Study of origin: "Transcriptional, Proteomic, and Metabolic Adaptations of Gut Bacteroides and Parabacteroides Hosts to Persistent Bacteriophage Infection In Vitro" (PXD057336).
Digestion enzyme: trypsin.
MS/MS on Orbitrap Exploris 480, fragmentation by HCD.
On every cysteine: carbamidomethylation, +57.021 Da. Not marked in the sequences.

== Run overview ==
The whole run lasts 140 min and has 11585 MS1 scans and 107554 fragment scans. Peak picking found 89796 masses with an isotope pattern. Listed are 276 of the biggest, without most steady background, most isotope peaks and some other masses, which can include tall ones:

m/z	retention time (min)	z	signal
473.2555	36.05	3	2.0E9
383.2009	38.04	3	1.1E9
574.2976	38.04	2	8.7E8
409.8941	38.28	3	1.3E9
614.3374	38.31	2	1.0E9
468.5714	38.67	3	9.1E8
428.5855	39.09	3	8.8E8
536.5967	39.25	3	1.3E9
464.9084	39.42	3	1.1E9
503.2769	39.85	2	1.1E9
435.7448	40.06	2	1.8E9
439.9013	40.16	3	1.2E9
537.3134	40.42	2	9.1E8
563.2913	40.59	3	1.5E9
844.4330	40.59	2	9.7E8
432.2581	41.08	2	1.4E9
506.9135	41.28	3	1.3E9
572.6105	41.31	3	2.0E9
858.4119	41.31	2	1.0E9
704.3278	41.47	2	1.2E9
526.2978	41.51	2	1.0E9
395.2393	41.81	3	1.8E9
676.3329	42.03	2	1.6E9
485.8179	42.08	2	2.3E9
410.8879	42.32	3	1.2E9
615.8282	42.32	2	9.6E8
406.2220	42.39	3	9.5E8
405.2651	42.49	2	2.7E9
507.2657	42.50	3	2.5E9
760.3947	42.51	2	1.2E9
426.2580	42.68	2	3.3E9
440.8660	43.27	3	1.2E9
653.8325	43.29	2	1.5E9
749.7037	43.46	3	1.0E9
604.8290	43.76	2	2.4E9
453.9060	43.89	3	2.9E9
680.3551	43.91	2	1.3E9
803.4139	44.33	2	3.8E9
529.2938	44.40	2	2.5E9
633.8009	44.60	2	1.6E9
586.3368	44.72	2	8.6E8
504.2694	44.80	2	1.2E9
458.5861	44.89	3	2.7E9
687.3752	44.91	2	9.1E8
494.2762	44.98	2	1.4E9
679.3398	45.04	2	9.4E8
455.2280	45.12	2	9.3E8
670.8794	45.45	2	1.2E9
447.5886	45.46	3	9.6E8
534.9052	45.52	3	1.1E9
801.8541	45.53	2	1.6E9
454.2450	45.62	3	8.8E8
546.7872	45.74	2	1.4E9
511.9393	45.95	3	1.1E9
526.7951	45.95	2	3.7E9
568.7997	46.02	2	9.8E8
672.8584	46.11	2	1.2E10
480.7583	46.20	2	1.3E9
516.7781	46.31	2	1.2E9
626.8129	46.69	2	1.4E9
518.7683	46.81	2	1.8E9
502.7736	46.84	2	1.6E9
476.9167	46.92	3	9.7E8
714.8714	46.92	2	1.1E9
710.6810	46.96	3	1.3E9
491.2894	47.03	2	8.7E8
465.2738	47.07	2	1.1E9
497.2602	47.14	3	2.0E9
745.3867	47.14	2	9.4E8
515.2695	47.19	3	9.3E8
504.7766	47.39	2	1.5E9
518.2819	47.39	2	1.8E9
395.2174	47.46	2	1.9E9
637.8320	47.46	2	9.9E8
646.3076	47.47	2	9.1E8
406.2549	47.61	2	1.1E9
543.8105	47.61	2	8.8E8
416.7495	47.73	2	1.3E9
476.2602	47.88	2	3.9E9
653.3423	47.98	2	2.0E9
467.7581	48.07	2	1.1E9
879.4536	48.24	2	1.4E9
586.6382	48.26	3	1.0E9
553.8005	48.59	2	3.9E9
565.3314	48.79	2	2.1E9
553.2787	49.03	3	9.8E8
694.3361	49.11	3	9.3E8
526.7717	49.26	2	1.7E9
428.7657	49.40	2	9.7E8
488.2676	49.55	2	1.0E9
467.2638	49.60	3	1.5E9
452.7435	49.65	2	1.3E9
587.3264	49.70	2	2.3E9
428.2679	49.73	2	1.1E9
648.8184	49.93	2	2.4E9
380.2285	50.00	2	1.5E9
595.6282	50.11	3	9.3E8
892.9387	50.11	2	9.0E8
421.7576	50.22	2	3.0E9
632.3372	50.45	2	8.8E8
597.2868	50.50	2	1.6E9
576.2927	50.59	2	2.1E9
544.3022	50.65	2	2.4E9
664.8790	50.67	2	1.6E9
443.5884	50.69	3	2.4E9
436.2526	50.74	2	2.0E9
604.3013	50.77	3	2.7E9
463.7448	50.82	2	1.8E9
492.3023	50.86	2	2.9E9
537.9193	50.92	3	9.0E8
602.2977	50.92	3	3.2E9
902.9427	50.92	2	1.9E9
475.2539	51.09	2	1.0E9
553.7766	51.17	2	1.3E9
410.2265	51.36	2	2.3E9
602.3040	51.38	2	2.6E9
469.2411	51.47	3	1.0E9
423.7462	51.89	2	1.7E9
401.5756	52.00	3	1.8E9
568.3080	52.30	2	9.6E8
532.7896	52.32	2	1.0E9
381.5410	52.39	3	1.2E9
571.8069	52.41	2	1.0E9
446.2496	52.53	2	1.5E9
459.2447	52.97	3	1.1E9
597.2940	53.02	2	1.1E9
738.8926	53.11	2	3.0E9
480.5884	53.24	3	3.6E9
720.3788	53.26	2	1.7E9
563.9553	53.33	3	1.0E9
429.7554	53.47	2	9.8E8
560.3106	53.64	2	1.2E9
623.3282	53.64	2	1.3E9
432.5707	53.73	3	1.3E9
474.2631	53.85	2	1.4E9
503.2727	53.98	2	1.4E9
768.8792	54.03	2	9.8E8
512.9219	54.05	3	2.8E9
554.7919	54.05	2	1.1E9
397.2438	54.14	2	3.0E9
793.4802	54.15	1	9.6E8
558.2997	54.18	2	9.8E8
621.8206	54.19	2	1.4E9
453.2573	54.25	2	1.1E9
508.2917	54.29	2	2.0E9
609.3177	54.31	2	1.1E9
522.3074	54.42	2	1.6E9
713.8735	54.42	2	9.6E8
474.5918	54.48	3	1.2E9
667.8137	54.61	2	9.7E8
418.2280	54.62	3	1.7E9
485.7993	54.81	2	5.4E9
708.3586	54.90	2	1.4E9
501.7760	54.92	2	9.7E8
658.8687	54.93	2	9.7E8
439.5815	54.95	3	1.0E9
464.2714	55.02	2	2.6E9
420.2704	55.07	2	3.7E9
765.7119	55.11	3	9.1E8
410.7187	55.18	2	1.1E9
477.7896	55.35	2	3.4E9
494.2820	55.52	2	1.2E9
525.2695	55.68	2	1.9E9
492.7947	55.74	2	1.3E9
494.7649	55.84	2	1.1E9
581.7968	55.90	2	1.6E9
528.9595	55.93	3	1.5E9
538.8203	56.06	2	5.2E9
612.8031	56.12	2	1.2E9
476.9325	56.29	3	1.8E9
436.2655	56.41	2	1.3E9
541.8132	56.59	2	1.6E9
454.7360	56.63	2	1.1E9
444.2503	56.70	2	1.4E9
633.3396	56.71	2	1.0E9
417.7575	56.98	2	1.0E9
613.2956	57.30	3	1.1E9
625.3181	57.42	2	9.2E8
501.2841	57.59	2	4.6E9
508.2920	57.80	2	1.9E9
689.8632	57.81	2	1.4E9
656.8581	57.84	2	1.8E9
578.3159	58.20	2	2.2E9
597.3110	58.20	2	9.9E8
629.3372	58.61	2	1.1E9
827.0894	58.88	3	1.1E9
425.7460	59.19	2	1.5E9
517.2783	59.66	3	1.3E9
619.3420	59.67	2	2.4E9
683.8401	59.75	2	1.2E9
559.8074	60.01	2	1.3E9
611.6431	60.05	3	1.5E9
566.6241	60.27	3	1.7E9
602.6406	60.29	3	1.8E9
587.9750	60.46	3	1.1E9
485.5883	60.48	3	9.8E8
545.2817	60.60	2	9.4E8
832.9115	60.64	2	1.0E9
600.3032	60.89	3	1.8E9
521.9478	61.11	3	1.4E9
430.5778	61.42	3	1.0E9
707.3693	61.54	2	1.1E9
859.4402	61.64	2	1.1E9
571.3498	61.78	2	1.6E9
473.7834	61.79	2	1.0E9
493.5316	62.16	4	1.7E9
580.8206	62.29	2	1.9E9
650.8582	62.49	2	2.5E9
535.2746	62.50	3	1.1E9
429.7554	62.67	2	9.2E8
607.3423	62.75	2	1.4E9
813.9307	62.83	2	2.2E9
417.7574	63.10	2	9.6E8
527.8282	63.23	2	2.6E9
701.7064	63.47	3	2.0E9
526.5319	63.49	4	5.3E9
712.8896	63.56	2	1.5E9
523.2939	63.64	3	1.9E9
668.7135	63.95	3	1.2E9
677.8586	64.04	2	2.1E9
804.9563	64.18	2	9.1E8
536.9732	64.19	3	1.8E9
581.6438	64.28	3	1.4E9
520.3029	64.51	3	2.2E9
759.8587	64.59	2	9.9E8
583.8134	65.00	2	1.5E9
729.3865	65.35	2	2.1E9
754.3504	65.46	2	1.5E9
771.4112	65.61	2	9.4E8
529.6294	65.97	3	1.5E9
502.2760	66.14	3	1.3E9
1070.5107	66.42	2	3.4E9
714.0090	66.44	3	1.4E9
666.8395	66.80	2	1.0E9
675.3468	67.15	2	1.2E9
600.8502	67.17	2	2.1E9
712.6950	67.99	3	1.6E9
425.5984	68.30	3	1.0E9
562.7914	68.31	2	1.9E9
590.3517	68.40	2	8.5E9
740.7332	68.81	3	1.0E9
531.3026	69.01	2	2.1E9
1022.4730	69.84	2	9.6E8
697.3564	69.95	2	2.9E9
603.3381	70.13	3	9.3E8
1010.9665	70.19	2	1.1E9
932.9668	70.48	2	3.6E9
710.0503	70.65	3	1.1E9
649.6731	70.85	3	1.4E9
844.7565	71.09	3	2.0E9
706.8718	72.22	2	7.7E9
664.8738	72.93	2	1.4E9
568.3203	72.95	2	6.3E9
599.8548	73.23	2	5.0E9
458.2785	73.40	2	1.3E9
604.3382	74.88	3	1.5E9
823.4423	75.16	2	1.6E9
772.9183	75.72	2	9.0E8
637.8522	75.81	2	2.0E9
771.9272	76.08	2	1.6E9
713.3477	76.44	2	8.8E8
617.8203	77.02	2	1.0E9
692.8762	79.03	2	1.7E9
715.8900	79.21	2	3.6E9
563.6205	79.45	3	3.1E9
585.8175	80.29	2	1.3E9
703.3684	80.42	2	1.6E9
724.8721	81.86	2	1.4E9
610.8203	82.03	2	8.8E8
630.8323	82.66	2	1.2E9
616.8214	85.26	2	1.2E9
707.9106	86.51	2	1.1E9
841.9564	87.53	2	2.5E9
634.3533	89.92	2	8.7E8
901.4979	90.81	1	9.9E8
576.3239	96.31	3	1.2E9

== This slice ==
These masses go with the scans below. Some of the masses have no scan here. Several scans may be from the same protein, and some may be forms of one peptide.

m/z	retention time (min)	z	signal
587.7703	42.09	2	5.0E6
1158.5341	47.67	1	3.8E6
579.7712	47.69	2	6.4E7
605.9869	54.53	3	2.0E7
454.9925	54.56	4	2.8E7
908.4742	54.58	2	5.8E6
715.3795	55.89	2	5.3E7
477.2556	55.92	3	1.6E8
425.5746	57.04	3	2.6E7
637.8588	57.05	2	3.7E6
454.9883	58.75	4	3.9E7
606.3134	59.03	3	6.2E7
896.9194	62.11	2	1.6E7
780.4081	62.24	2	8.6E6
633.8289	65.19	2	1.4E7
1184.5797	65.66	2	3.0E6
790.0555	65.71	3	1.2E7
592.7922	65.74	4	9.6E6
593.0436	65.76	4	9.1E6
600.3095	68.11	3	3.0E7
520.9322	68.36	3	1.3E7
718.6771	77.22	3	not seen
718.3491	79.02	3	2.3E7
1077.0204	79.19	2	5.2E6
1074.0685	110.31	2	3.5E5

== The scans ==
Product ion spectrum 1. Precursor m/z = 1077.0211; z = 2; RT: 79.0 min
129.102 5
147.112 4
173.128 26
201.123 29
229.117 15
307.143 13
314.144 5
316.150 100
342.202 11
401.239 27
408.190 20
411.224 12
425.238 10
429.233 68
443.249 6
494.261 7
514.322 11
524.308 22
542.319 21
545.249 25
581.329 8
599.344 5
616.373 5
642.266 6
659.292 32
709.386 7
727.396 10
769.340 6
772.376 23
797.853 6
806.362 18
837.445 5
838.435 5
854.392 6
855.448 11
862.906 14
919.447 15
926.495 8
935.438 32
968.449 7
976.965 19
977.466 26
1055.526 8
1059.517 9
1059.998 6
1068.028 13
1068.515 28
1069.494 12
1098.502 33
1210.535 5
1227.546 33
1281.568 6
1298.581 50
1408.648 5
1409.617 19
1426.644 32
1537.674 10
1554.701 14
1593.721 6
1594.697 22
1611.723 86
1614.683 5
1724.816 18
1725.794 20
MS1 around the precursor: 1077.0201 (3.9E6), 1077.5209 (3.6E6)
Peak identities: 129.102 (y1-H2O) | 147.112 (y1) | 173.128 (a2) | 201.123 (b2) | 229.117 (int. DL) | 307.143 (y2) | 314.144 (int. GQQ) | 316.150 (b3) | 342.202 (int. DLL) | 401.239 (a4) | 408.190 (y3) | 411.224 (b4-H2O) | 429.233 (b4) | 514.322 (a5) | 524.308 (b5-H2O) | 542.319 (b5) | 545.249 (y4) | 581.329 (b6-H2O) | 599.344 (b6) | 642.266 (y5-NH3) | 659.292 (y5) | 709.386 (b7-H2O) | 727.396 (b7) | 769.340 (y12-NH3^2) | 772.376 (y6) | 797.853 (y13-NH3^2) | 806.362 (y13^2) | 837.445 (b8-H2O) | 838.435 (b8-NH3) | 854.392 (y14-NH3^2) | 855.448 (b8) | 862.906 (y14^2) | 919.447 (y15^2) | 926.495 (b9) | 935.438 (y7) | 968.449 (y16-NH3^2) | 976.965 (y16^2) | 977.466 (y16^2 iso1) | 1055.526 (b10) | 1068.515 (p-NH3^2) | 1098.502 (y8) | 1227.546 (y9) | 1298.581 (y10) | 1409.617 (y11-NH3) | 1426.644 (y11) | 1537.674 (y12-NH3) | 1554.701 (y12) | 1593.721 (y13-H2O) | 1594.697 (y13-NH3) | 1611.723 (y13) | 1724.816 (y14)
Proposed sequence: TVDLLGQQAEYYLNHTCK (prob. 99%)
Protein: fructose-bisphosphate aldolase (DWX27_13295, A0A412P7Z0, Bacteroides intestinalis)

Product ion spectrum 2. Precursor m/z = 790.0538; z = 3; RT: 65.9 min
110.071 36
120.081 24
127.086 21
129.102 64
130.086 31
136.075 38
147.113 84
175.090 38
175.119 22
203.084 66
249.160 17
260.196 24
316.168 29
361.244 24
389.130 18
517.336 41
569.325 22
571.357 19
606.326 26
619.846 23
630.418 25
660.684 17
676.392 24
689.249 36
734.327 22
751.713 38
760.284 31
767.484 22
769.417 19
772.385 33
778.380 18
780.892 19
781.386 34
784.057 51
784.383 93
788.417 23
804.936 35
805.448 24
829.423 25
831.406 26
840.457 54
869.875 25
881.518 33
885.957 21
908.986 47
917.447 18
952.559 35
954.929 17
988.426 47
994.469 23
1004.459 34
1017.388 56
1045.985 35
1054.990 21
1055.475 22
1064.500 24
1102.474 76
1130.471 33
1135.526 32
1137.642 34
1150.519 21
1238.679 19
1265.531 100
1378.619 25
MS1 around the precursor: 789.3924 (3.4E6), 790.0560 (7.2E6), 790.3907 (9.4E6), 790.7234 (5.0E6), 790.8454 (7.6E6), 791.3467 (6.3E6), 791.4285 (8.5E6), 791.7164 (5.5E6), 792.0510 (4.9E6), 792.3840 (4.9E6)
Peak identities: 110.071 (imm(H)) | 129.102 (y1-H2O) | 130.086 (y1-NH3) | 136.075 (imm(Y)) | 147.113 (y1) | 260.196 (y2) | 361.244 (y3) | 389.130 (b4) | 517.336 (y5) | 569.325 (y11^2) | 619.846 (y12^2) | 630.418 (y6) | 676.392 (y13^2) | 689.249 (b6) | 751.713 (y22^3) | 760.284 (b7) | 767.484 (y7) | 769.417 (y15^2) | 784.057 (p-H2O^3) | 784.383 (p-NH3^3) | 804.936 (y16^2) | 840.457 (y17^2) | 869.875 (b17^2) | 881.518 (y8) | 908.986 (y18^2) | 952.559 (y9) | 954.929 (b19^2) | 1004.459 (b20^2) | 1017.388 (b10) | 1045.985 (b21-H2O^2) | 1054.990 (b21^2) | 1130.471 (b11) | 1137.642 (y11) | 1238.679 (y12)
Proposed sequence: DGTDYHAAADLTGQANHIGVTIK (prob. 99%)
Protein: fructose-bisphosphate aldolase (DWX27_13295, A0A412P7Z0, Bacteroides intestinalis)
Probably mixed in: AMIYNGEEFYESK (2+, m/z 790.85): 203.084 (b2) | 316.168 (b3) | 988.426 (y8) | 1102.474 (y9) | 1265.531 (y10) | 1378.619 (y11)

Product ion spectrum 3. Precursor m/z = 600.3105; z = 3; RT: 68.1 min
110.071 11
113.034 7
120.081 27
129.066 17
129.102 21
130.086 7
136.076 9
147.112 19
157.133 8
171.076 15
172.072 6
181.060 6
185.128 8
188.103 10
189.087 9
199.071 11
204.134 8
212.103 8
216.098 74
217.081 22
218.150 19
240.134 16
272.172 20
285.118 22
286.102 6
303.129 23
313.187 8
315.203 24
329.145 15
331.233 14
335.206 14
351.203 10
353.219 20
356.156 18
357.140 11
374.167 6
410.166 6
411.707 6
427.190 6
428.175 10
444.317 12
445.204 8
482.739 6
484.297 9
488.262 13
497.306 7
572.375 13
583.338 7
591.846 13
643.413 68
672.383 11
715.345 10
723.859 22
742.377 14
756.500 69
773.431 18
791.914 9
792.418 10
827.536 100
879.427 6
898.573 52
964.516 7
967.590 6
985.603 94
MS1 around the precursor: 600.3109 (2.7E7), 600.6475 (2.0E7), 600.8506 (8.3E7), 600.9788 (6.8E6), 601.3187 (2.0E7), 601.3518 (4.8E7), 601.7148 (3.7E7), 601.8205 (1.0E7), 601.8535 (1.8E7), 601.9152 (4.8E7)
Peak identities: 110.071 (imm(H)) | 120.081 (imm(F)) | 129.102 (y1-H2O) | 130.086 (y1-NH3) | 147.112 (y1) | 204.134 (y2) | 240.134 (b2) | 335.206 (b3-H2O) | 351.203 (y3) | 353.219 (b3) | 411.707 (b8^2) | 488.262 (y4) | 672.383 (y6) | 715.345 (y14-NH3^2) | 723.859 (y14^2) | 773.431 (y7) | 879.427 (b9)
Proposed sequence: (pyro)-QKLPSNNGGFTAIHFGK (prob. 99%)
Protein: fructose-bisphosphate aldolase (DWX27_13295, A0A412P7Z0, Bacteroides intestinalis)
Probably mixed in: TNSAALAQILAK (2+, m/z 600.85): 216.098 (b2) | 218.150 (y2) | 303.129 (b3) | 331.233 (y3) | 374.167 (b4) | 444.317 (y4) | 445.204 (b5) | 572.375 (y5) | 643.413 (y6) | 756.500 (y7) | 827.536 (y8) | 898.573 (y9) | 985.603 (y10)

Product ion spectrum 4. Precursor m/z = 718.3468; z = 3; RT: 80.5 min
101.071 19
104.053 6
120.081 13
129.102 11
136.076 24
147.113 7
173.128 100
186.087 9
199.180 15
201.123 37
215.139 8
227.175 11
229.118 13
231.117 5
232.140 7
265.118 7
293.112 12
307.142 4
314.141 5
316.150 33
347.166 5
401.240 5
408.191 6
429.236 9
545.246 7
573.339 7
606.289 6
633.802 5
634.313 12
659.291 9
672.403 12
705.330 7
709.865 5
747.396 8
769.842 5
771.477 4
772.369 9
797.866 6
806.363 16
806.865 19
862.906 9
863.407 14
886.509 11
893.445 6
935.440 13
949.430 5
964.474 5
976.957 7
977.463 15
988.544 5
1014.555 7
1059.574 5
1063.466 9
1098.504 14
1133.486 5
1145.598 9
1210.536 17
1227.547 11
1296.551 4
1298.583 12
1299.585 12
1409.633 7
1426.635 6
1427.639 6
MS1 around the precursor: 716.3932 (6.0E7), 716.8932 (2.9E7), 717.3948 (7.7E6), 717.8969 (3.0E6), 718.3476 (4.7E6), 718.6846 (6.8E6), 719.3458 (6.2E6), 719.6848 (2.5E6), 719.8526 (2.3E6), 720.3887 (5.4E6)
The same neutral mass as scan 1, in a different charge state, but 2 min later. Recurring here: scan 1's y7, y8, y9, y10, y11, y13^2, y14^2 and y16^2.
Peak identities: 101.071 (imm(Q)) | 129.102 (y1-H2O) | 136.076 (imm(Y)) | 147.113 (y1) | 173.128 (a2) | 186.087 (int. GQ) | 199.180 (int. LL-CO) | 201.123 (b2) | 227.175 (int. LL) | 229.118 (int. DL) | 265.118 (int. EY-CO) | 293.112 (int. EY) | 307.142 (y2) | 316.150 (b3) | 401.240 (a4) | 408.191 (y3) | 429.236 (b4) | 545.246 (y4) | 659.291 (y5) | 772.369 (y6) | 806.363 (y13^2) | 806.865 (y13^2 iso1) | 862.906 (y14^2) | 863.407 (y14^2 iso1) | 935.440 (y7) | 976.957 (y16^2) | 977.463 (y16^2 iso1) | 1098.504 (y8) | 1227.547 (y9) | 1298.583 (y10) | 1299.585 (y10 iso1) | 1426.635 (y11) | 1427.639 (y11 iso1)
Proposed sequence: TVDLLGQQAEYYLNHTCK (prob. 99%)
Protein: fructose-bisphosphate aldolase (DWX27_13295, A0A412P7Z0, Bacteroides intestinalis)

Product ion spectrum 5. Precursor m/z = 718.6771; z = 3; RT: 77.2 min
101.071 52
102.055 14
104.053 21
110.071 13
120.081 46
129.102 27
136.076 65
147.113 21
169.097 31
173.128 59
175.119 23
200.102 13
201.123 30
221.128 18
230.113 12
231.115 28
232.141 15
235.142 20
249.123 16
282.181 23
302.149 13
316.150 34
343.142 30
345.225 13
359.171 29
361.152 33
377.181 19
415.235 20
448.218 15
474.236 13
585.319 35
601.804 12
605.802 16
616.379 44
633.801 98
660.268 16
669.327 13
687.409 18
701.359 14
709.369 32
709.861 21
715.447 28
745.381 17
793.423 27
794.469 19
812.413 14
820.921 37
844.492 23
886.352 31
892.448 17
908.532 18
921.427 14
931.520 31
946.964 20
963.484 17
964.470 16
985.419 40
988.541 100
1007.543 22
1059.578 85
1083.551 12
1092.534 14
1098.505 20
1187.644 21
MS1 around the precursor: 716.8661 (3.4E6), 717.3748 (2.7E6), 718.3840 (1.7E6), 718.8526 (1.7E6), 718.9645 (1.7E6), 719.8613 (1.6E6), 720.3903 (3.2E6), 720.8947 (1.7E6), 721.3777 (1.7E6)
Peak identities: none
Proposed sequence: unknown

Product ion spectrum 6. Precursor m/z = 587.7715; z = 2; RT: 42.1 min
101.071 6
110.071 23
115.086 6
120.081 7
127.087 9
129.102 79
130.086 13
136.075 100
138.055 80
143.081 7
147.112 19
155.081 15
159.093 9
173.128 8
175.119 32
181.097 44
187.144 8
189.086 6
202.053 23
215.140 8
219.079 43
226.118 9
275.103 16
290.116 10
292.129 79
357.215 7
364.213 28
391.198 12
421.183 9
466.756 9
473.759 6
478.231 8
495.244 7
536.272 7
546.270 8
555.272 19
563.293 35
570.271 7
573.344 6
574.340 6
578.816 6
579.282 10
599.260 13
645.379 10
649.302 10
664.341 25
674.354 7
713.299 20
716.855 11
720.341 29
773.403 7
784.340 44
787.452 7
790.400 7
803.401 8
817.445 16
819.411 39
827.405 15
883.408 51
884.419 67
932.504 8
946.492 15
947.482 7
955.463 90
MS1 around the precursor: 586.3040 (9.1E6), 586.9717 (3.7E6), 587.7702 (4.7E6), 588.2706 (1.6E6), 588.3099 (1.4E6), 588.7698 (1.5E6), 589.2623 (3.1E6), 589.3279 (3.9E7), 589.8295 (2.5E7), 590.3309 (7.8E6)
Peak identities: 101.071 (imm(Q)) | 136.075 (imm(Y)) | 175.119 (y1) | 275.103 (b2-NH3) | 292.129 (b2) | 391.198 (b3) | 599.260 (y5) | 649.302 (y6-CH4SO) | 713.299 (y6) | 720.341 (y7-CH4SO) | 784.340 (y7) | 819.411 (y8-CH4SO) | 883.408 (y8)
Proposed sequence: YQVANGYM(ox)GR (prob. 90%)
Protein: fructose-bisphosphate aldolase (DWX27_13295, A0A412P7Z0, Bacteroides intestinalis)

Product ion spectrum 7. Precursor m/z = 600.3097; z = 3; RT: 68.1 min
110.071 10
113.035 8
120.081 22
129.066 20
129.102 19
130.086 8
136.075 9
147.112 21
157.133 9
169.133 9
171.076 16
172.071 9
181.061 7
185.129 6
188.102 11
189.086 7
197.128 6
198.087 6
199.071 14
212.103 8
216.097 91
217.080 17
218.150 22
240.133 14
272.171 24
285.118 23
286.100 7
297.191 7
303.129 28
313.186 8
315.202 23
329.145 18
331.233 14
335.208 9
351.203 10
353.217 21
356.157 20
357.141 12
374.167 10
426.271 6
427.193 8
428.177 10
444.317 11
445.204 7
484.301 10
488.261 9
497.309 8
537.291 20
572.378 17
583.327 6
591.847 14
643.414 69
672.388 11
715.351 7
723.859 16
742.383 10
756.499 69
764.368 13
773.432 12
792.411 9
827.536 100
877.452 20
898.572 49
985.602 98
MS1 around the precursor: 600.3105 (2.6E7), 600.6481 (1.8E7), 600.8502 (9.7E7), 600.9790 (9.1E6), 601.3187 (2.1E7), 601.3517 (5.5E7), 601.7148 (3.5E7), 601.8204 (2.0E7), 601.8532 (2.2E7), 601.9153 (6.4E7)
The same precursor as scan 3 and at about the same time. Recurring here: that scan's b2, b3, y1, y3, y4, y6, y7 and y14^2.
Peak identities: 110.071 (imm(H)) | 120.081 (imm(F)) | 129.102 (y1-H2O) | 130.086 (y1-NH3) | 147.112 (y1) | 240.133 (b2) | 335.208 (b3-H2O) | 351.203 (y3) | 353.217 (b3) | 488.261 (y4) | 672.388 (y6) | 715.351 (y14-NH3^2) | 723.859 (y14^2) | 773.432 (y7)
Proposed sequence: (pyro)-QKLPSNNGGFTAIHFGK (prob. 90%)
Protein: fructose-bisphosphate aldolase (DWX27_13295, A0A412P7Z0, Bacteroides intestinalis)
Probably mixed in: TNSAALAQILAK (2+, m/z 600.85): 216.097 (b2) | 218.150 (y2) | 303.129 (b3) | 331.233 (y3) | 374.167 (b4) | 444.317 (y4) | 445.204 (b5) | 572.378 (y5) | 643.414 (y6) | 756.499 (y7) | 827.536 (y8) | 898.572 (y9) | 985.602 (y10)

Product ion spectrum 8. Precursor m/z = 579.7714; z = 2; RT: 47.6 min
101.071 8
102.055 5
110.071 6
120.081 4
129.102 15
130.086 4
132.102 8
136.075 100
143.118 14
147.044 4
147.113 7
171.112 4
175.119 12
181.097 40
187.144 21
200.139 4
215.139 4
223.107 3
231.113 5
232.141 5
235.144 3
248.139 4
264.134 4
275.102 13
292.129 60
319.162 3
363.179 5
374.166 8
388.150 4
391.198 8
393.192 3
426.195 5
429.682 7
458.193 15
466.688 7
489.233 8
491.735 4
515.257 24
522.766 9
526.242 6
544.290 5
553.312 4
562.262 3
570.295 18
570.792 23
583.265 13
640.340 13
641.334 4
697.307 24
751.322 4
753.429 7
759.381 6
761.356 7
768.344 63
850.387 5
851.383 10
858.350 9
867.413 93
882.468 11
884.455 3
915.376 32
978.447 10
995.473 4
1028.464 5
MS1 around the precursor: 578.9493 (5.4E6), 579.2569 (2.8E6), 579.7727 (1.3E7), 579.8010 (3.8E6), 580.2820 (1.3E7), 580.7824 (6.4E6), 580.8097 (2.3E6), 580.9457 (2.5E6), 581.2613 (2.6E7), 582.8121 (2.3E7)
Relative to scan 6, this peptide measures about 16.00 Da lighter. Shared peaks include that scan's b2, b3 and y1. Shifted by that mass: scan 6's y5 to 583.265, y6 to 697.307, y7 to 768.344, y8 to 867.413.
Peak identities: 101.071 (imm(Q)) | 136.075 (imm(Y)) | 143.118 (int. VA-CO) | 171.112 (int. VA) | 175.119 (y1) | 232.141 (y2) | 264.134 (a2) | 275.102 (b2-NH3) | 292.129 (b2) | 363.179 (y3) | 374.166 (b3-NH3) | 391.198 (b3) | 526.242 (y4) | 583.265 (y5) | 697.307 (y6) | 751.322 (y7-NH3) | 768.344 (y7) | 850.387 (y8-NH3) | 867.413 (y8) | 978.447 (y9-NH3) | 995.473 (y9)
Proposed sequence: YQVANGYMGR (prob. 99%)
Protein: fructose-bisphosphate aldolase (DWX27_13295, A0A412P7Z0, Bacteroides intestinalis)

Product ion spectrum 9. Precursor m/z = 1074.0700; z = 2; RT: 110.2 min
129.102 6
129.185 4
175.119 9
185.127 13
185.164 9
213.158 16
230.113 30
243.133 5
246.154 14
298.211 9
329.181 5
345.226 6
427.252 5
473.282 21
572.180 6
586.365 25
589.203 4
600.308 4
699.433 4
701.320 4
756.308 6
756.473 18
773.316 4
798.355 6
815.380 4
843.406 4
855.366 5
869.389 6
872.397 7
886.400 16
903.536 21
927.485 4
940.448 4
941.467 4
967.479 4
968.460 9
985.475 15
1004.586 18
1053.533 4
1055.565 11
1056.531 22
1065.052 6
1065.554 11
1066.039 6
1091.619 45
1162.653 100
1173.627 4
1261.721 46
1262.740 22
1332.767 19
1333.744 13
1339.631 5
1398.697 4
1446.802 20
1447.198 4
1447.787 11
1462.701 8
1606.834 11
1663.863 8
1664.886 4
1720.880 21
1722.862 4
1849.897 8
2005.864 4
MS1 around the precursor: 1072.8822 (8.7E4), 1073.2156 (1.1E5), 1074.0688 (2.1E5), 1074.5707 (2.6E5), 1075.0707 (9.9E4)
Peak identities: 175.119 (y1) | 185.127 (b2) | 243.133 (int. IE) | 246.154 (y2) | 298.211 (b3) | 329.181 (int. AVAS) | 345.226 (y3) | 427.252 (b4) | 473.282 (y5) | 586.365 (y6) | 701.320 (b7) | 756.473 (y8) | 798.355 (b8-NH3) | 815.380 (b8) | 869.389 (b9-NH3) | 886.400 (b9) | 903.536 (y9) | 967.479 (b10-H2O) | 968.460 (b10-NH3) | 985.475 (b10) | 1004.586 (y10) | 1056.531 (b11) | 1065.052 (p-H2O^2) | 1065.554 (p-NH3^2) | 1091.619 (y11) | 1162.653 (y12) | 1261.721 (y13) | 1332.767 (y14) | 1446.802 (y15) | 1606.834 (y16) | 1663.863 (y17) | 1720.880 (y18) | 1849.897 (y19)
Proposed sequence: LAIEGGCNAVASTFGILGAVAR (prob. 99%)
Protein: fructose-bisphosphate aldolase (DWX27_13295, A0A412P7Z0, Bacteroides intestinalis)

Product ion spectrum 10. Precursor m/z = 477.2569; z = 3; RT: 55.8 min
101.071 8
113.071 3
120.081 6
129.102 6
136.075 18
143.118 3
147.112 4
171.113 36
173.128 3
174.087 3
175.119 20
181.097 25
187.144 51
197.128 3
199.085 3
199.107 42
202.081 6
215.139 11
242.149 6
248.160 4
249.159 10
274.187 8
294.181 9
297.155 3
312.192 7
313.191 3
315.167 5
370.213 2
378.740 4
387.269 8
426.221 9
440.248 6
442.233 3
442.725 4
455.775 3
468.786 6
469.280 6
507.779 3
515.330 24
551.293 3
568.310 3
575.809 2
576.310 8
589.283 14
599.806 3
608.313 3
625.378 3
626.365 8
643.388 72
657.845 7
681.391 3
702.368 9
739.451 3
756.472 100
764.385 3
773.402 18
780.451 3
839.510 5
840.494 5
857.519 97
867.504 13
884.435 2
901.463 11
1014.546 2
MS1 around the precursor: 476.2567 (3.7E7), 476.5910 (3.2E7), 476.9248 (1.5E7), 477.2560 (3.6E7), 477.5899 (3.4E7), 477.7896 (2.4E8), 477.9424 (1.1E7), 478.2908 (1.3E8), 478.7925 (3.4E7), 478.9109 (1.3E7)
Peak identities: 101.071 (imm(Q)) | 136.075 (imm(Y)) | 175.119 (y1) | 187.144 (a2) | 197.128 (b2-H2O) | 215.139 (b2) | 297.155 (int. LNS-H2O) | 315.167 (int. LNS) | 426.221 (y4) | 442.725 (y8-NH3^2) | 507.779 (y9^2) | 551.293 (y10^2) | 589.283 (y5) | 608.313 (y11^2) | 702.368 (y6) | 773.402 (y7) | 884.435 (y8-NH3) | 901.463 (y8) | 1014.546 (y9)
Proposed sequence: TLNSLQALYGHGR (prob. 99%)
Protein: fructose-bisphosphate aldolase (DWX27_13295, A0A412P7Z0, Bacteroides intestinalis)
Probably mixed in: PTIQQLVR (2+, m/z 477.79): 199.107 (b2) | 274.187 (y2) | 312.192 (b3) | 387.269 (y3) | 440.248 (b4) | 515.330 (y4) | 568.310 (b5) | 643.388 (y5) | 681.391 (b6) | 756.472 (y6) | 857.519 (y7)

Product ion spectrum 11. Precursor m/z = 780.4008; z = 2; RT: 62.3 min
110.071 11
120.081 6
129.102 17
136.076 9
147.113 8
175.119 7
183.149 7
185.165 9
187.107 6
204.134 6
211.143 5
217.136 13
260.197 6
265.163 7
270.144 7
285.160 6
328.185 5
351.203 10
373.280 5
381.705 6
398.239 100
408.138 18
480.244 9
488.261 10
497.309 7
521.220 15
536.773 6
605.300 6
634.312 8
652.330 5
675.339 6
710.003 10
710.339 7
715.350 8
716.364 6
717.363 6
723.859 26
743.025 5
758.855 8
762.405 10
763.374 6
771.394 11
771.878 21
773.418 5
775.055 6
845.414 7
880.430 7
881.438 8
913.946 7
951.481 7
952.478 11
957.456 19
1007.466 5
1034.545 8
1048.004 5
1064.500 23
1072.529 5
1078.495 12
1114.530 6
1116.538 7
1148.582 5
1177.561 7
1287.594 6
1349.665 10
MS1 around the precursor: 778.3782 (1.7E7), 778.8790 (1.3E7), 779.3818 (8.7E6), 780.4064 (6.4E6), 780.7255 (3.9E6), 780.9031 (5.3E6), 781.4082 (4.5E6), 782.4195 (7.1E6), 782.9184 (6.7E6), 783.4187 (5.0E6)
Compared with scan 7, the neutral mass is about 239.12 Da lighter. The peaks in common include scan 7's y1, y3, y4, y7 and y14^2.
Peak identities: 110.071 (imm(H)) | 120.081 (imm(F)) | 129.102 (y1-H2O) | 147.113 (y1) | 183.149 (a2) | 187.107 (y2-NH3) | 204.134 (y2) | 211.143 (b2) | 351.203 (y3) | 488.261 (y4) | 605.300 (b12^2) | 675.339 (y13^2) | 715.350 (y14-NH3^2) | 723.859 (y14^2) | 771.394 (p-H2O^2) | 771.878 (p-NH3^2) | 773.418 (y7) | 1034.545 (y10) | 1072.529 (b11) | 1148.582 (y11) | 1349.665 (y13)
Proposed sequence: LPSNNGGFTAIHFGK (prob. 99%)
Protein: fructose-bisphosphate aldolase (DWX27_13295, A0A412P7Z0, Bacteroides intestinalis)

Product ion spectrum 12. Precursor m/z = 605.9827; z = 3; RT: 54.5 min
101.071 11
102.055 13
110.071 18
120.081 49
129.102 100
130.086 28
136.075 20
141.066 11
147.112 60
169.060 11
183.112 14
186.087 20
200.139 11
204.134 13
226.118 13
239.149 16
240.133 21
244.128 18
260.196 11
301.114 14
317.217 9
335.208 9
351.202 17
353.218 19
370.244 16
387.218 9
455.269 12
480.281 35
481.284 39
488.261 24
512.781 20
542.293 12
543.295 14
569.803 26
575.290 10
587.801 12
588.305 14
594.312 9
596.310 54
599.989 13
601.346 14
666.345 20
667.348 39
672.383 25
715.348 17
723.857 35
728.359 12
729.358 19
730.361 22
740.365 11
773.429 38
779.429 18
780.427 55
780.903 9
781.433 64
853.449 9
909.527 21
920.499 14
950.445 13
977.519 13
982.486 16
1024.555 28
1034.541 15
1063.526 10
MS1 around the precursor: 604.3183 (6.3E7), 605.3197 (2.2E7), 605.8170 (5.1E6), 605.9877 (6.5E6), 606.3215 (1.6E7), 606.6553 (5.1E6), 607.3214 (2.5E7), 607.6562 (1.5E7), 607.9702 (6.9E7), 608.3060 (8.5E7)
Relative to scan 3, the neutral mass is about 17.02 Da heavier. Recurring here: scan 3's y1, y2, y3, y4, y6, y7 and y14^2. Moved by the same mass: that scan's b3 to 370.244.
Peak identities: 101.071 (a1) | 110.071 (imm(H)) | 120.081 (b2-H2O^2) | 129.102 (y1-H2O) | 130.086 (y1-NH3) | 147.112 (y1) | 204.134 (y2) | 239.149 (b2-H2O) | 240.133 (b2-NH3) | 351.202 (y3) | 353.218 (b3-NH3) | 370.244 (b3) | 387.218 (y7^2) | 488.261 (y4) | 599.989 (p-H2O^3) | 601.346 (y5) | 672.383 (y6) | 715.348 (y14-NH3^2) | 723.857 (y14^2) | 773.429 (y7) | 920.499 (y8) | 977.519 (y9) | 1034.541 (y10)
Proposed sequence: QKLPSNNGGFTAIHFGK (prob. 90%)
Protein: fructose-bisphosphate aldolase (DWX27_13295, A0A412P7Z0, Bacteroides intestinalis)

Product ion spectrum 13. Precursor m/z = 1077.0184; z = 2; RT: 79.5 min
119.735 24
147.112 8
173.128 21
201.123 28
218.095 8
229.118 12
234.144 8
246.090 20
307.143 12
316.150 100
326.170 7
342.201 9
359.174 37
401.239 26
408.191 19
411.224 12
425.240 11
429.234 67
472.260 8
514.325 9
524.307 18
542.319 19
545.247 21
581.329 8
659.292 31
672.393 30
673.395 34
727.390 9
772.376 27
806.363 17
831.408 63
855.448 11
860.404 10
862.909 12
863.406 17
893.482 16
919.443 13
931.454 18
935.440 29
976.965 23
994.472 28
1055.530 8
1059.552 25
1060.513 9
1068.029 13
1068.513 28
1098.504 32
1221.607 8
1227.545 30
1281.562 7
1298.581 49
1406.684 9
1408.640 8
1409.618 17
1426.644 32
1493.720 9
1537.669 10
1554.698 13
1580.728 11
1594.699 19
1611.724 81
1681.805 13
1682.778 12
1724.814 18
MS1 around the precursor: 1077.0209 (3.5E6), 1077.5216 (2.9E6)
The same neutral mass as scan 4, in a different charge state. Shared peaks include scan 4's y7, y8, y9, y10, y11, y13^2, y14^2 and y16^2.
Peak identities: 147.112 (y1) | 173.128 (a2) | 201.123 (b2) | 229.118 (int. DL) | 307.143 (y2) | 316.150 (b3) | 342.201 (int. DLL) | 401.239 (a4) | 408.191 (y3) | 411.224 (b4-H2O) | 429.234 (b4) | 514.325 (a5) | 524.307 (b5-H2O) | 542.319 (b5) | 545.247 (y4) | 581.329 (b6-H2O) | 659.292 (y5) | 727.390 (b7) | 772.376 (y6) | 806.363 (y13^2) | 855.448 (b8) | 862.909 (y14^2) | 863.406 (y14^2 iso1) | 919.443 (y15^2) | 935.440 (y7) | 976.965 (y16^2) | 1055.530 (b10) | 1068.513 (p-NH3^2) | 1098.504 (y8) | 1227.545 (y9) | 1281.562 (y10-NH3) | 1298.581 (y10) | 1408.640 (y11-H2O) | 1409.618 (y11-NH3) | 1426.644 (y11) | 1537.669 (y12-NH3) | 1554.698 (y12) | 1594.699 (y13-NH3) | 1611.724 (y13) | 1724.814 (y14)
Proposed sequence: TVDLLGQQAEYYLNHTCK (prob. 99%)
Protein: fructose-bisphosphate aldolase (DWX27_13295, A0A412P7Z0, Bacteroides intestinalis)

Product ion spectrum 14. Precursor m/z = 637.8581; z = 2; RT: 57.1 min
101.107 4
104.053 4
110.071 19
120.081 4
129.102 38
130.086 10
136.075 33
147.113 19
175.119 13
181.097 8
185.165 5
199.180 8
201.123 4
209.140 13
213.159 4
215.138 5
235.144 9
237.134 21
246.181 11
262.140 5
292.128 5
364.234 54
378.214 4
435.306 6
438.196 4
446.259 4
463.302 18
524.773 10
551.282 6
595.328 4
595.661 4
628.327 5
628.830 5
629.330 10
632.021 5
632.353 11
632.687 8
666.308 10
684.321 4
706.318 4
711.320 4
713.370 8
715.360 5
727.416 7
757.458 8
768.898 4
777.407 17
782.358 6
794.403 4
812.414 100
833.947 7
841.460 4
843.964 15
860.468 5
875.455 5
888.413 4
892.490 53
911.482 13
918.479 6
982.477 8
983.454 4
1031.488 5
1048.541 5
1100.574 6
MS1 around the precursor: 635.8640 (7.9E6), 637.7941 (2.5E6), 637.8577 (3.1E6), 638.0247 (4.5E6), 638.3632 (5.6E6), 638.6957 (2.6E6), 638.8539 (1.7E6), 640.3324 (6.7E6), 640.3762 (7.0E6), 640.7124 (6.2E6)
Peak identities: 101.107 (imm(K)) | 110.071 (imm(H)) | 129.102 (y1-H2O) | 130.086 (y1-NH3) | 147.113 (y1) | 199.180 (a2) | 262.140 (y2) | 364.234 (b3) | 435.306 (a4) | 438.196 (int. PGPDA) | 446.259 (y4) | 463.302 (b4) | 524.773 (y10^2) | 551.282 (int. PGPDAI) | 715.360 (y7) | 794.403 (y8-H2O) | 812.414 (y8) | 911.482 (y9) | 1048.541 (y10)
Proposed sequence: LIHVPGPDAIDK (prob. 99%)
Protein: fructose-bisphosphate aldolase (DWX27_13295, A0A412P7Z0, Bacteroides intestinalis)

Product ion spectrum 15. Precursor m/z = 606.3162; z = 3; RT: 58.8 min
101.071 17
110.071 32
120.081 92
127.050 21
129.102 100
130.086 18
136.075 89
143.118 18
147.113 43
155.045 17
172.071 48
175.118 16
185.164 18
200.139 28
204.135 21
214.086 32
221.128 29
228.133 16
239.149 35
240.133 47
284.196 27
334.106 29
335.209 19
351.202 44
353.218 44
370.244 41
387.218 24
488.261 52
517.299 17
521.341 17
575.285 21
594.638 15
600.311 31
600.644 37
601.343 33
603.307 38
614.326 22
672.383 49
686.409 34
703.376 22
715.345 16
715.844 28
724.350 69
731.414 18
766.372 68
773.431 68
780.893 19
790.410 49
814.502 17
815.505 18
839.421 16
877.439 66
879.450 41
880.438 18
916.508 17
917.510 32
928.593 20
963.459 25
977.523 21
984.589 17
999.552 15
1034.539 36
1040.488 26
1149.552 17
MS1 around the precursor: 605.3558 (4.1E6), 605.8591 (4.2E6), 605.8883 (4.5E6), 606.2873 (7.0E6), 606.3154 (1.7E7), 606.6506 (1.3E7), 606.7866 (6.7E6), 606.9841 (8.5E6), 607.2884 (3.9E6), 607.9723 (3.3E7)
Against scan 12, this peptide measures about 1.00 Da heavier. Recurring here: that scan's y3, y4, y5, y6, y7, y7^2, y9 and y10. Moved by the same mass, divided by the ion's charge: that scan's y14^2 to 724.350.
Peak identities: 101.071 (a1) | 110.071 (imm(H)) | 120.081 (b2-H2O^2) | 129.102 (y1-H2O) | 130.086 (y1-NH3) | 147.113 (y1) | 204.135 (y2) | 239.149 (b2-H2O) | 240.133 (b2-NH3) | 351.202 (y3) | 353.218 (b3-NH3) | 370.244 (b3) | 387.218 (y7^2) | 488.261 (y4) | 575.285 (y11^2) | 600.311 (p-H2O^3) | 600.644 (p-NH3^3) | 601.343 (y5) | 672.383 (y6) | 715.345 (y14-H2O^2) | 715.844 (y14-NH3^2) | 724.350 (y14^2) | 766.372 (b7-NH3) | 773.431 (y7) | 780.893 (y15^2) | 977.523 (y9) | 1034.539 (y10)
Proposed sequence: QKLPSNN(deam)GGFTAIHFGK (prob. 95%)
Protein: fructose-bisphosphate aldolase (DWX27_13295, A0A412P7Z0, Bacteroides intestinalis)

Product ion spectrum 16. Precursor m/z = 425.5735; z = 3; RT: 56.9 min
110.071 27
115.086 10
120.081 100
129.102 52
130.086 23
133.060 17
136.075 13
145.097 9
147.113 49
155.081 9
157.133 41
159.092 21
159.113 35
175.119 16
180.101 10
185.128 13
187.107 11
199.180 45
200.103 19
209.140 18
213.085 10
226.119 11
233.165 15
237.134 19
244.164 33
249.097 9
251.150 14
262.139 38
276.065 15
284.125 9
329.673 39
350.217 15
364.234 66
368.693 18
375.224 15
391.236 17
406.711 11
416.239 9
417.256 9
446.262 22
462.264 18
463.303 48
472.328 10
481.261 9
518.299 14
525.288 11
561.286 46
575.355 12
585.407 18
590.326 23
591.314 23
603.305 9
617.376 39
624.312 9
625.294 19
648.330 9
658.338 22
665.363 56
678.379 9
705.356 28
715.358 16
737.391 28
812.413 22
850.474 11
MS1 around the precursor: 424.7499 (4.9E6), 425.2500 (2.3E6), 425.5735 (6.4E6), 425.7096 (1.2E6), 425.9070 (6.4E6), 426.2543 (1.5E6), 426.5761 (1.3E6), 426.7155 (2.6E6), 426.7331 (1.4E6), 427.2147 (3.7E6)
Same neutral mass as scan 14, at another charge and at about the same time. Recurring here: that scan's b3, b4, y1, y2, y4, y7 and y8.
Peak identities: 110.071 (imm(H)) | 129.102 (y1-H2O) | 130.086 (y1-NH3) | 147.113 (y1) | 199.180 (a2) | 262.139 (y2) | 284.125 (int. PDA) | 329.673 (y6^2) | 350.217 (int. IHV) | 364.234 (b3) | 375.224 (y3) | 406.711 (y8^2) | 446.262 (y4) | 463.303 (b4) | 561.286 (y5) | 617.376 (b6) | 658.338 (y6) | 715.358 (y7) | 812.413 (y8)
Proposed sequence: LIHVPGPDAIDK (prob. 99%)
Protein: fructose-bisphosphate aldolase (DWX27_13295, A0A412P7Z0, Bacteroides intestinalis)

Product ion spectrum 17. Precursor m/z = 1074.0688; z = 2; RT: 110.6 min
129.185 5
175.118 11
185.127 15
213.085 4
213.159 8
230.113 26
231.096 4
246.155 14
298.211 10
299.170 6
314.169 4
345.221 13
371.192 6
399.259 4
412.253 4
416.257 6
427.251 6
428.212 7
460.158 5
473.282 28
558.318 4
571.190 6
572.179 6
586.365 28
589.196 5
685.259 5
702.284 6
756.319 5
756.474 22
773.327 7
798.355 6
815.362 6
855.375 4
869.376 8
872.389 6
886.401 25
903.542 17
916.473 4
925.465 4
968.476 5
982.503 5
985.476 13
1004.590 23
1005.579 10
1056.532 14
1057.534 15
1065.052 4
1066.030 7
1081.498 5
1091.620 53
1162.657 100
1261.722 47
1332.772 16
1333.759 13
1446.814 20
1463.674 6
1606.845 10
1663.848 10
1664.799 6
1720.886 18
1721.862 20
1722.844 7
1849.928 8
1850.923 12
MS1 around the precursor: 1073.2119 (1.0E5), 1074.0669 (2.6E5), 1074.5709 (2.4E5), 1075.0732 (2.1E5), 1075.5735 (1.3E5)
The same precursor as scan 9 and at about the same time. Recurring here: that scan's y12, y13, y14, y15, y16, y17, y18 and y19.
Peak identities: 175.118 (y1) | 185.127 (b2) | 246.155 (y2) | 298.211 (b3) | 299.170 (int. GAVA) | 314.169 (int. AIE) | 345.221 (y3) | 371.192 (int. AIEG) | 399.259 (a4) | 416.257 (y4) | 427.251 (b4) | 473.282 (y5) | 586.365 (y6) | 756.474 (y8) | 798.355 (b8-NH3) | 815.362 (b8) | 869.376 (b9-NH3) | 886.401 (b9) | 903.542 (y9) | 916.473 (y19-H2O^2) | 925.465 (y19^2) | 985.476 (b10) | 1004.590 (y10) | 1056.532 (b11) | 1057.534 (b11 iso1) | 1065.052 (p-H2O^2) | 1091.620 (y11) | 1162.657 (y12) | 1261.722 (y13) | 1332.772 (y14) | 1446.814 (y15) | 1606.845 (y16) | 1663.848 (y17) | 1720.886 (y18) | 1849.928 (y19) | 1850.923 (y19 iso1)
Proposed sequence: LAIEGGCNAVASTFGILGAVAR (prob. 99%)
Protein: fructose-bisphosphate aldolase (DWX27_13295, A0A412P7Z0, Bacteroides intestinalis)

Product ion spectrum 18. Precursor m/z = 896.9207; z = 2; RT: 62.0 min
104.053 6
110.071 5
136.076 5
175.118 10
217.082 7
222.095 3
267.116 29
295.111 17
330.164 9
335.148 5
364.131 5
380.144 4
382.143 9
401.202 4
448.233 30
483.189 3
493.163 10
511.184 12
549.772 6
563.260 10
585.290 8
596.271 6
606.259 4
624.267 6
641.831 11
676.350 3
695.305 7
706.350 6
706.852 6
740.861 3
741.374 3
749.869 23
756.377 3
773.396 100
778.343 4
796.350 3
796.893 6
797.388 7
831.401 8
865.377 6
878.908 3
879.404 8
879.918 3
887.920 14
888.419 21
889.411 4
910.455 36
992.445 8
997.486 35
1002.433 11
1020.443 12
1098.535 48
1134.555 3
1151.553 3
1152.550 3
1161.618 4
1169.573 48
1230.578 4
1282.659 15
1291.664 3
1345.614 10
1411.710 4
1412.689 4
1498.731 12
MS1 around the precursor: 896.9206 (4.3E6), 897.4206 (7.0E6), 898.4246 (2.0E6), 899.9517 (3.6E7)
Peak identities: 104.053 (imm(M)) | 110.071 (imm(H)) | 136.076 (imm(Y)) | 175.118 (y1) | 217.082 (int. SE) | 267.116 (a2) | 295.111 (b2) | 330.164 (int. SEL) | 335.148 (y2) | 364.131 (b3-H2O) | 380.144 (int. YSE) | 382.143 (b3) | 401.202 (int. SELA) | 448.233 (y3) | 483.189 (a4) | 511.184 (b4) | 549.772 (y9^2) | 563.260 (y4) | 585.290 (y10^2) | 596.271 (a5) | 606.259 (b5-H2O) | 624.267 (b5) | 641.831 (y11^2) | 676.350 (y5) | 695.305 (b6) | 706.350 (y12^2) | 706.852 (y12^2 iso1) | 740.861 (y13-H2O^2) | 749.869 (y13^2) | 756.377 (y6-NH3) | 773.396 (y6) | 778.343 (b7-H2O) | 796.350 (b7) | 831.401 (y14^2) | 865.377 (b8-H2O) | 887.920 (p-H2O^2) | 888.419 (p-H2O^2 iso1) | 910.455 (y7) | 992.445 (a9) | 997.486 (y8) | 1002.433 (b9-H2O) | 1020.443 (b9) | 1098.535 (y9) | 1151.553 (y10-H2O) | 1152.550 (y10-NH3) | 1169.573 (y10) | 1230.578 (b11) | 1282.659 (y11) | 1345.614 (b12) | 1411.710 (y12) | 1498.731 (y13)
Proposed sequence: MYSELATSHPIDLCR (prob. 99%)
Protein: fructose-bisphosphate aldolase (DWX27_13295, A0A412P7Z0, Bacteroides intestinalis)

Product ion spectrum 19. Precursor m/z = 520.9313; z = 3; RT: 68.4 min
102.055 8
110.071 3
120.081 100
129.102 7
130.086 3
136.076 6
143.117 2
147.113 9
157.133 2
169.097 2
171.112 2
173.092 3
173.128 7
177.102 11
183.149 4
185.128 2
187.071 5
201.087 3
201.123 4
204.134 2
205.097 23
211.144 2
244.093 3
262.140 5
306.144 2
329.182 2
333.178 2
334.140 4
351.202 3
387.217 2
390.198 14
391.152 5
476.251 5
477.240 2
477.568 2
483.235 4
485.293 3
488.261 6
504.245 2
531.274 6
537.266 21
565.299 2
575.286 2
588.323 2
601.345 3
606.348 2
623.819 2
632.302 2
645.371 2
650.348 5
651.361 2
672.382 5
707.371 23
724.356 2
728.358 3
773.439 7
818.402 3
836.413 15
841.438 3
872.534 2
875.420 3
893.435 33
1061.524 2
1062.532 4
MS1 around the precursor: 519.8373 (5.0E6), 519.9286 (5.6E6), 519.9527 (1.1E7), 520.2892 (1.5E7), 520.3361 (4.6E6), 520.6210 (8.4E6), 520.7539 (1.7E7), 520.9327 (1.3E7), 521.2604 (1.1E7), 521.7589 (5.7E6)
Relative to scan 11, the neutral mass is about 0.99 Da heavier. Shared peaks include scan 11's b2, y1, y2, y3 and y4. Shifted by that mass, divided by the ion's charge: that scan's y14^2 to 724.356.
Peak identities: 110.071 (imm(H)) | 120.081 (imm(F)) | 129.102 (y1-H2O) | 130.086 (y1-NH3) | 147.113 (y1) | 183.149 (a2) | 204.134 (y2) | 211.144 (b2) | 306.144 (int. GFT) | 351.202 (y3) | 387.217 (y7^2) | 483.235 (y14^3) | 488.261 (y4) | 575.286 (y11^2) | 601.345 (y5) | 632.302 (y12^2) | 672.382 (y6) | 724.356 (y14^2)
Proposed sequence: LPSNN(deam)GGFTAIHFGK (prob. 90%)
Protein: fructose-bisphosphate aldolase (DWX27_13295, A0A412P7Z0, Bacteroides intestinalis)

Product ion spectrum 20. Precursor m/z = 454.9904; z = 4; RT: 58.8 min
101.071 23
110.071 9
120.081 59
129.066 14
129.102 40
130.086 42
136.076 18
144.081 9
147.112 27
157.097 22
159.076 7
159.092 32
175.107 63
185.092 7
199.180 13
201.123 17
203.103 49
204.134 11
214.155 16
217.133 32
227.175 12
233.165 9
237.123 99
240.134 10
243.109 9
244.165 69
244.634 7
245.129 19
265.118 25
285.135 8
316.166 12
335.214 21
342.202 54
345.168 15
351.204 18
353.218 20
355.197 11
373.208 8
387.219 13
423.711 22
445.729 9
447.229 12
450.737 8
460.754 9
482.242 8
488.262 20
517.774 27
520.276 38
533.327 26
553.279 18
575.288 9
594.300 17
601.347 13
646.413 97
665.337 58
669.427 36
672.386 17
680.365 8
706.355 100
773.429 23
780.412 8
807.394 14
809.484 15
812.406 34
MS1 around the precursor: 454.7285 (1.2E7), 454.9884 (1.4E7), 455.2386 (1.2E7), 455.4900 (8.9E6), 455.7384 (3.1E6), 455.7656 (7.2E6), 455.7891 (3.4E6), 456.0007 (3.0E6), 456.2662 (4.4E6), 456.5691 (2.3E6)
The same neutral mass as scan 15, at another charge and at about the same time. The peaks in common include that scan's y2, y3, y4, y5, y6, y7, y7^2 and y11^2.
Peak identities: 101.071 (a1) | 110.071 (imm(H)) | 120.081 (b2-H2O^2) | 129.102 (y1-H2O) | 130.086 (y1-NH3) | 147.112 (y1) | 201.123 (y5^3) | 204.134 (y2) | 240.134 (b2-NH3) | 244.634 (y4^2) | 351.204 (y3) | 353.218 (b3-NH3) | 387.219 (y7^2) | 450.737 (p-NH3^4) | 460.754 (y8^2) | 488.262 (y4) | 517.774 (y10^2) | 575.288 (y11^2) | 601.347 (y5) | 665.337 (b13^2) | 672.386 (y6) | 773.429 (y7)
Proposed sequence: QKLPSNN(deam)GGFTAIHFGK (prob. 90%)
Protein: fructose-bisphosphate aldolase (DWX27_13295, A0A412P7Z0, Bacteroides intestinalis)

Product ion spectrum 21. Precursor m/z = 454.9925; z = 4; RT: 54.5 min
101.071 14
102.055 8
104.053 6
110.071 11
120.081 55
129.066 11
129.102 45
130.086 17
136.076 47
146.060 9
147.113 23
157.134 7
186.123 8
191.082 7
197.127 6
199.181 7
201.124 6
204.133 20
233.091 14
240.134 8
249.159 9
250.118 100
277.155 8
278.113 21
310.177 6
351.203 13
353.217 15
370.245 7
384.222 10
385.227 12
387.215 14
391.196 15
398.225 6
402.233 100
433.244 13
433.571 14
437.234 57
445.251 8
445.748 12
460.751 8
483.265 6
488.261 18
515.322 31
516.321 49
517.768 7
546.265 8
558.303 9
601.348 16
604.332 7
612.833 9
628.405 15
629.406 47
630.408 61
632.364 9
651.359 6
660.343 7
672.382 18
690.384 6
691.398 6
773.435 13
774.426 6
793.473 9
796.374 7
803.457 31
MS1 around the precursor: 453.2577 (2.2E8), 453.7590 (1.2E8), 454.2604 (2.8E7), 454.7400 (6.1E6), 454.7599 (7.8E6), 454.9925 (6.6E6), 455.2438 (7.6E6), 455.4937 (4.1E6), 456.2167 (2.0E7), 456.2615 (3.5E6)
Peak identities: 101.071 (a1) | 110.071 (imm(H)) | 120.081 (b2-H2O^2) | 129.102 (y1-H2O) | 130.086 (y1-NH3) | 147.113 (y1) | 186.123 (y2-H2O) | 201.124 (y5^3) | 204.133 (y2) | 240.134 (b2-NH3) | 351.203 (y3) | 353.217 (b3-NH3) | 370.245 (b3) | 387.215 (y7^2) | 433.244 (int. FTAI) | 460.751 (y8^2) | 488.261 (y4) | 517.768 (y10^2) | 601.348 (y5) | 672.382 (y6) | 773.435 (y7)
Proposed sequence: QKLPSNNGGFTAIHFGK isolated at M+1 (prob. 85%) or QKLPSNN(deam)GGFTAIHFGK (prob. 10%)
Protein: fructose-bisphosphate aldolase (DWX27_13295, A0A412P7Z0, Bacteroides intestinalis)

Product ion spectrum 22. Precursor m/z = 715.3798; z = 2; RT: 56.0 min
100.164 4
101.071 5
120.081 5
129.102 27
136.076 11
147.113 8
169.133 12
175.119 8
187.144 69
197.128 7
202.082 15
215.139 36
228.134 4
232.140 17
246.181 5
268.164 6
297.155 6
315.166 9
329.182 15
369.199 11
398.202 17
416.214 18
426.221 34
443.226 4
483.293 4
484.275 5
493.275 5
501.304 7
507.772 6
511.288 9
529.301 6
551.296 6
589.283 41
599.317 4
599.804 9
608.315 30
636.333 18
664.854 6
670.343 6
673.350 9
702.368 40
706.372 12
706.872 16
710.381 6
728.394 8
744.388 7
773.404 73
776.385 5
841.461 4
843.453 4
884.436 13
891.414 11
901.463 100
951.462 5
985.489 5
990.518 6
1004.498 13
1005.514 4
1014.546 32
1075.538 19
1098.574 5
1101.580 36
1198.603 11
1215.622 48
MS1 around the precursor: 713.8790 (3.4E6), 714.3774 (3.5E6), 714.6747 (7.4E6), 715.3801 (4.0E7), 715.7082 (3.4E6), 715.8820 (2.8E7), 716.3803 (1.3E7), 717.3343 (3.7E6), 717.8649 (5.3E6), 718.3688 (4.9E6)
Same neutral mass as scan 10, at another charge and at about the same time. Shared peaks include that scan's y5, y6, y7, y8, y9, y9^2, y10^2 and y11^2.
Peak identities: 101.071 (imm(Q)) | 136.076 (imm(Y)) | 175.119 (y1) | 187.144 (a2) | 197.128 (b2-H2O) | 202.082 (int. NS) | 215.139 (b2) | 228.134 (int. LN) | 232.140 (y2) | 297.155 (int. LNS-H2O) | 315.166 (int. LNS) | 329.182 (b3) | 369.199 (y3) | 398.202 (b4-H2O) | 416.214 (b4) | 426.221 (y4) | 443.226 (int. NSLQ) | 501.304 (a5) | 507.772 (y9^2) | 511.288 (b5-H2O) | 529.301 (b5) | 551.296 (y10^2) | 589.283 (y5) | 608.315 (y11^2) | 664.854 (y12^2) | 702.368 (y6) | 706.372 (p-H2O^2) | 706.872 (p-NH3^2) | 710.381 (b7-H2O) | 728.394 (b7) | 773.404 (y7) | 884.436 (y8-NH3) | 901.463 (y8) | 1014.546 (y9) | 1101.580 (y10) | 1215.622 (y11)
Proposed sequence: TLNSLQALYGHGR (prob. 99%)
Protein: fructose-bisphosphate aldolase (DWX27_13295, A0A412P7Z0, Bacteroides intestinalis)
Probably mixed in: VSGM(ox)AAEGGNYVFVAPDKEGK (3+, m/z 714.67): 147.113 (y1) | 673.350 (y6) | 744.388 (y7) | 843.453 (y8) | 990.518 (y9)

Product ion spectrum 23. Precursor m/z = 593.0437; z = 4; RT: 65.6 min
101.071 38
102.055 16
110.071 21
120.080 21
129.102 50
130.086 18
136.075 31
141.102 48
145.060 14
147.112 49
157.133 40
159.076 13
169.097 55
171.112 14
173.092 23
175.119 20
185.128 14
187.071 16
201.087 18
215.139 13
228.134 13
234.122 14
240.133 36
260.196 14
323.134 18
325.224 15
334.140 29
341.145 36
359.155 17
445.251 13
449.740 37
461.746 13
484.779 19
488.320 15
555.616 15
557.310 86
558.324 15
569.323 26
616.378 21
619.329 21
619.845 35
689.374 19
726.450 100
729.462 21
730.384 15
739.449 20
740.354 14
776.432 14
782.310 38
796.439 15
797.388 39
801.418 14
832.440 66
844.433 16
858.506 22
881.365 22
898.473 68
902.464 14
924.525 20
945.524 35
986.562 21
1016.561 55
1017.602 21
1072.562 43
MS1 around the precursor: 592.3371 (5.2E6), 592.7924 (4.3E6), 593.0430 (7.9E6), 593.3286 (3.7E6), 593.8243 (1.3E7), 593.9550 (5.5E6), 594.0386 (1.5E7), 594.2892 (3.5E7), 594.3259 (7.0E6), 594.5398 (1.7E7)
Peak identities: 101.071 (imm(Q)) | 110.071 (imm(H)) | 129.102 (y1-H2O) | 130.086 (y1-NH3) | 136.075 (imm(Y)) | 145.060 (a2) | 147.112 (y1) | 260.196 (y2) | 569.323 (y11^2) | 619.845 (y12^2) | 796.439 (y16-NH3^2)
Proposed sequence: DGTDYHAAADLTGQANHIGVTIK isolated at M+1 (prob. 60%) or anything else (prob. 40%)
Protein: fructose-bisphosphate aldolase (DWX27_13295, A0A412P7Z0, Bacteroides intestinalis), if the peptide is right

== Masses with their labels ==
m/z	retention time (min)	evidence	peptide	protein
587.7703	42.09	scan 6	YQVANGYM(ox)GR	fructose-bisphosphate aldolase (A0A412P7Z0)
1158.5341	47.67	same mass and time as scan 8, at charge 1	YQVANGYMGR	fructose-bisphosphate aldolase (A0A412P7Z0)
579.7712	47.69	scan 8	YQVANGYMGR	fructose-bisphosphate aldolase (A0A412P7Z0)
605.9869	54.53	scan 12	QKLPSNNGGFTAIHFGK	fructose-bisphosphate aldolase (A0A412P7Z0)
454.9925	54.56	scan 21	QKLPSNNGGFTAIHFGK isolated at M+1	fructose-bisphosphate aldolase (A0A412P7Z0)
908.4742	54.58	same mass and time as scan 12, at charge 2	QKLPSNNGGFTAIHFGK	fructose-bisphosphate aldolase (A0A412P7Z0)
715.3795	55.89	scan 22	TLNSLQALYGHGR	fructose-bisphosphate aldolase (A0A412P7Z0)
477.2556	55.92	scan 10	TLNSLQALYGHGR	fructose-bisphosphate aldolase (A0A412P7Z0)
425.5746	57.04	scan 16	LIHVPGPDAIDK	fructose-bisphosphate aldolase (A0A412P7Z0)
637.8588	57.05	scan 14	LIHVPGPDAIDK	fructose-bisphosphate aldolase (A0A412P7Z0)
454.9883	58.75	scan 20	QKLPSNN(deam)GGFTAIHFGK	fructose-bisphosphate aldolase (A0A412P7Z0)
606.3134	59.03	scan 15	QKLPSNN(deam)GGFTAIHFGK	fructose-bisphosphate aldolase (A0A412P7Z0)
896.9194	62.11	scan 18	MYSELATSHPIDLCR	fructose-bisphosphate aldolase (A0A412P7Z0)
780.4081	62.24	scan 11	LPSNNGGFTAIHFGK	fructose-bisphosphate aldolase (A0A412P7Z0)
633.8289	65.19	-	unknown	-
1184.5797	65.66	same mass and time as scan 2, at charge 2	DGTDYHAAADLTGQANHIGVTIK	fructose-bisphosphate aldolase (A0A412P7Z0)
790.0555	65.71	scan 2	DGTDYHAAADLTGQANHIGVTIK	fructose-bisphosphate aldolase (A0A412P7Z0)
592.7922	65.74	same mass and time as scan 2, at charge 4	DGTDYHAAADLTGQANHIGVTIK	fructose-bisphosphate aldolase (A0A412P7Z0)
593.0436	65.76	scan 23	DGTDYHAAADLTGQANHIGVTIK isolated at M+1 (uncertain)	fructose-bisphosphate aldolase (A0A412P7Z0), if the peptide is right
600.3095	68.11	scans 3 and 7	(pyro)-QKLPSNNGGFTAIHFGK	fructose-bisphosphate aldolase (A0A412P7Z0)
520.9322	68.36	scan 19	LPSNN(deam)GGFTAIHFGK	fructose-bisphosphate aldolase (A0A412P7Z0)
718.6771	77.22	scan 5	unknown	-
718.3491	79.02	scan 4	TVDLLGQQAEYYLNHTCK	fructose-bisphosphate aldolase (A0A412P7Z0)
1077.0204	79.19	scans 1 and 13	TVDLLGQQAEYYLNHTCK	fructose-bisphosphate aldolase (A0A412P7Z0)
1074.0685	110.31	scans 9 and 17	LAIEGGCNAVASTFGILGAVAR	fructose-bisphosphate aldolase (A0A412P7Z0)

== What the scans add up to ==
- Scans 1, 2, 3, 4, 6, 7, 8, 9, 10, 11, 12, 13, 14, 15, 16, 17, 18, 19, 20, 21 and 22: 9 peptides of fructose-bisphosphate aldolase (DWX27_13295, A0A412P7Z0, Bacteroides intestinalis). These scans cover residues 4-21, 27-38, 49-61, 100-121, 210-232, 238-254 and 259-283 of its 350 residues. Scan 23 may belong here too.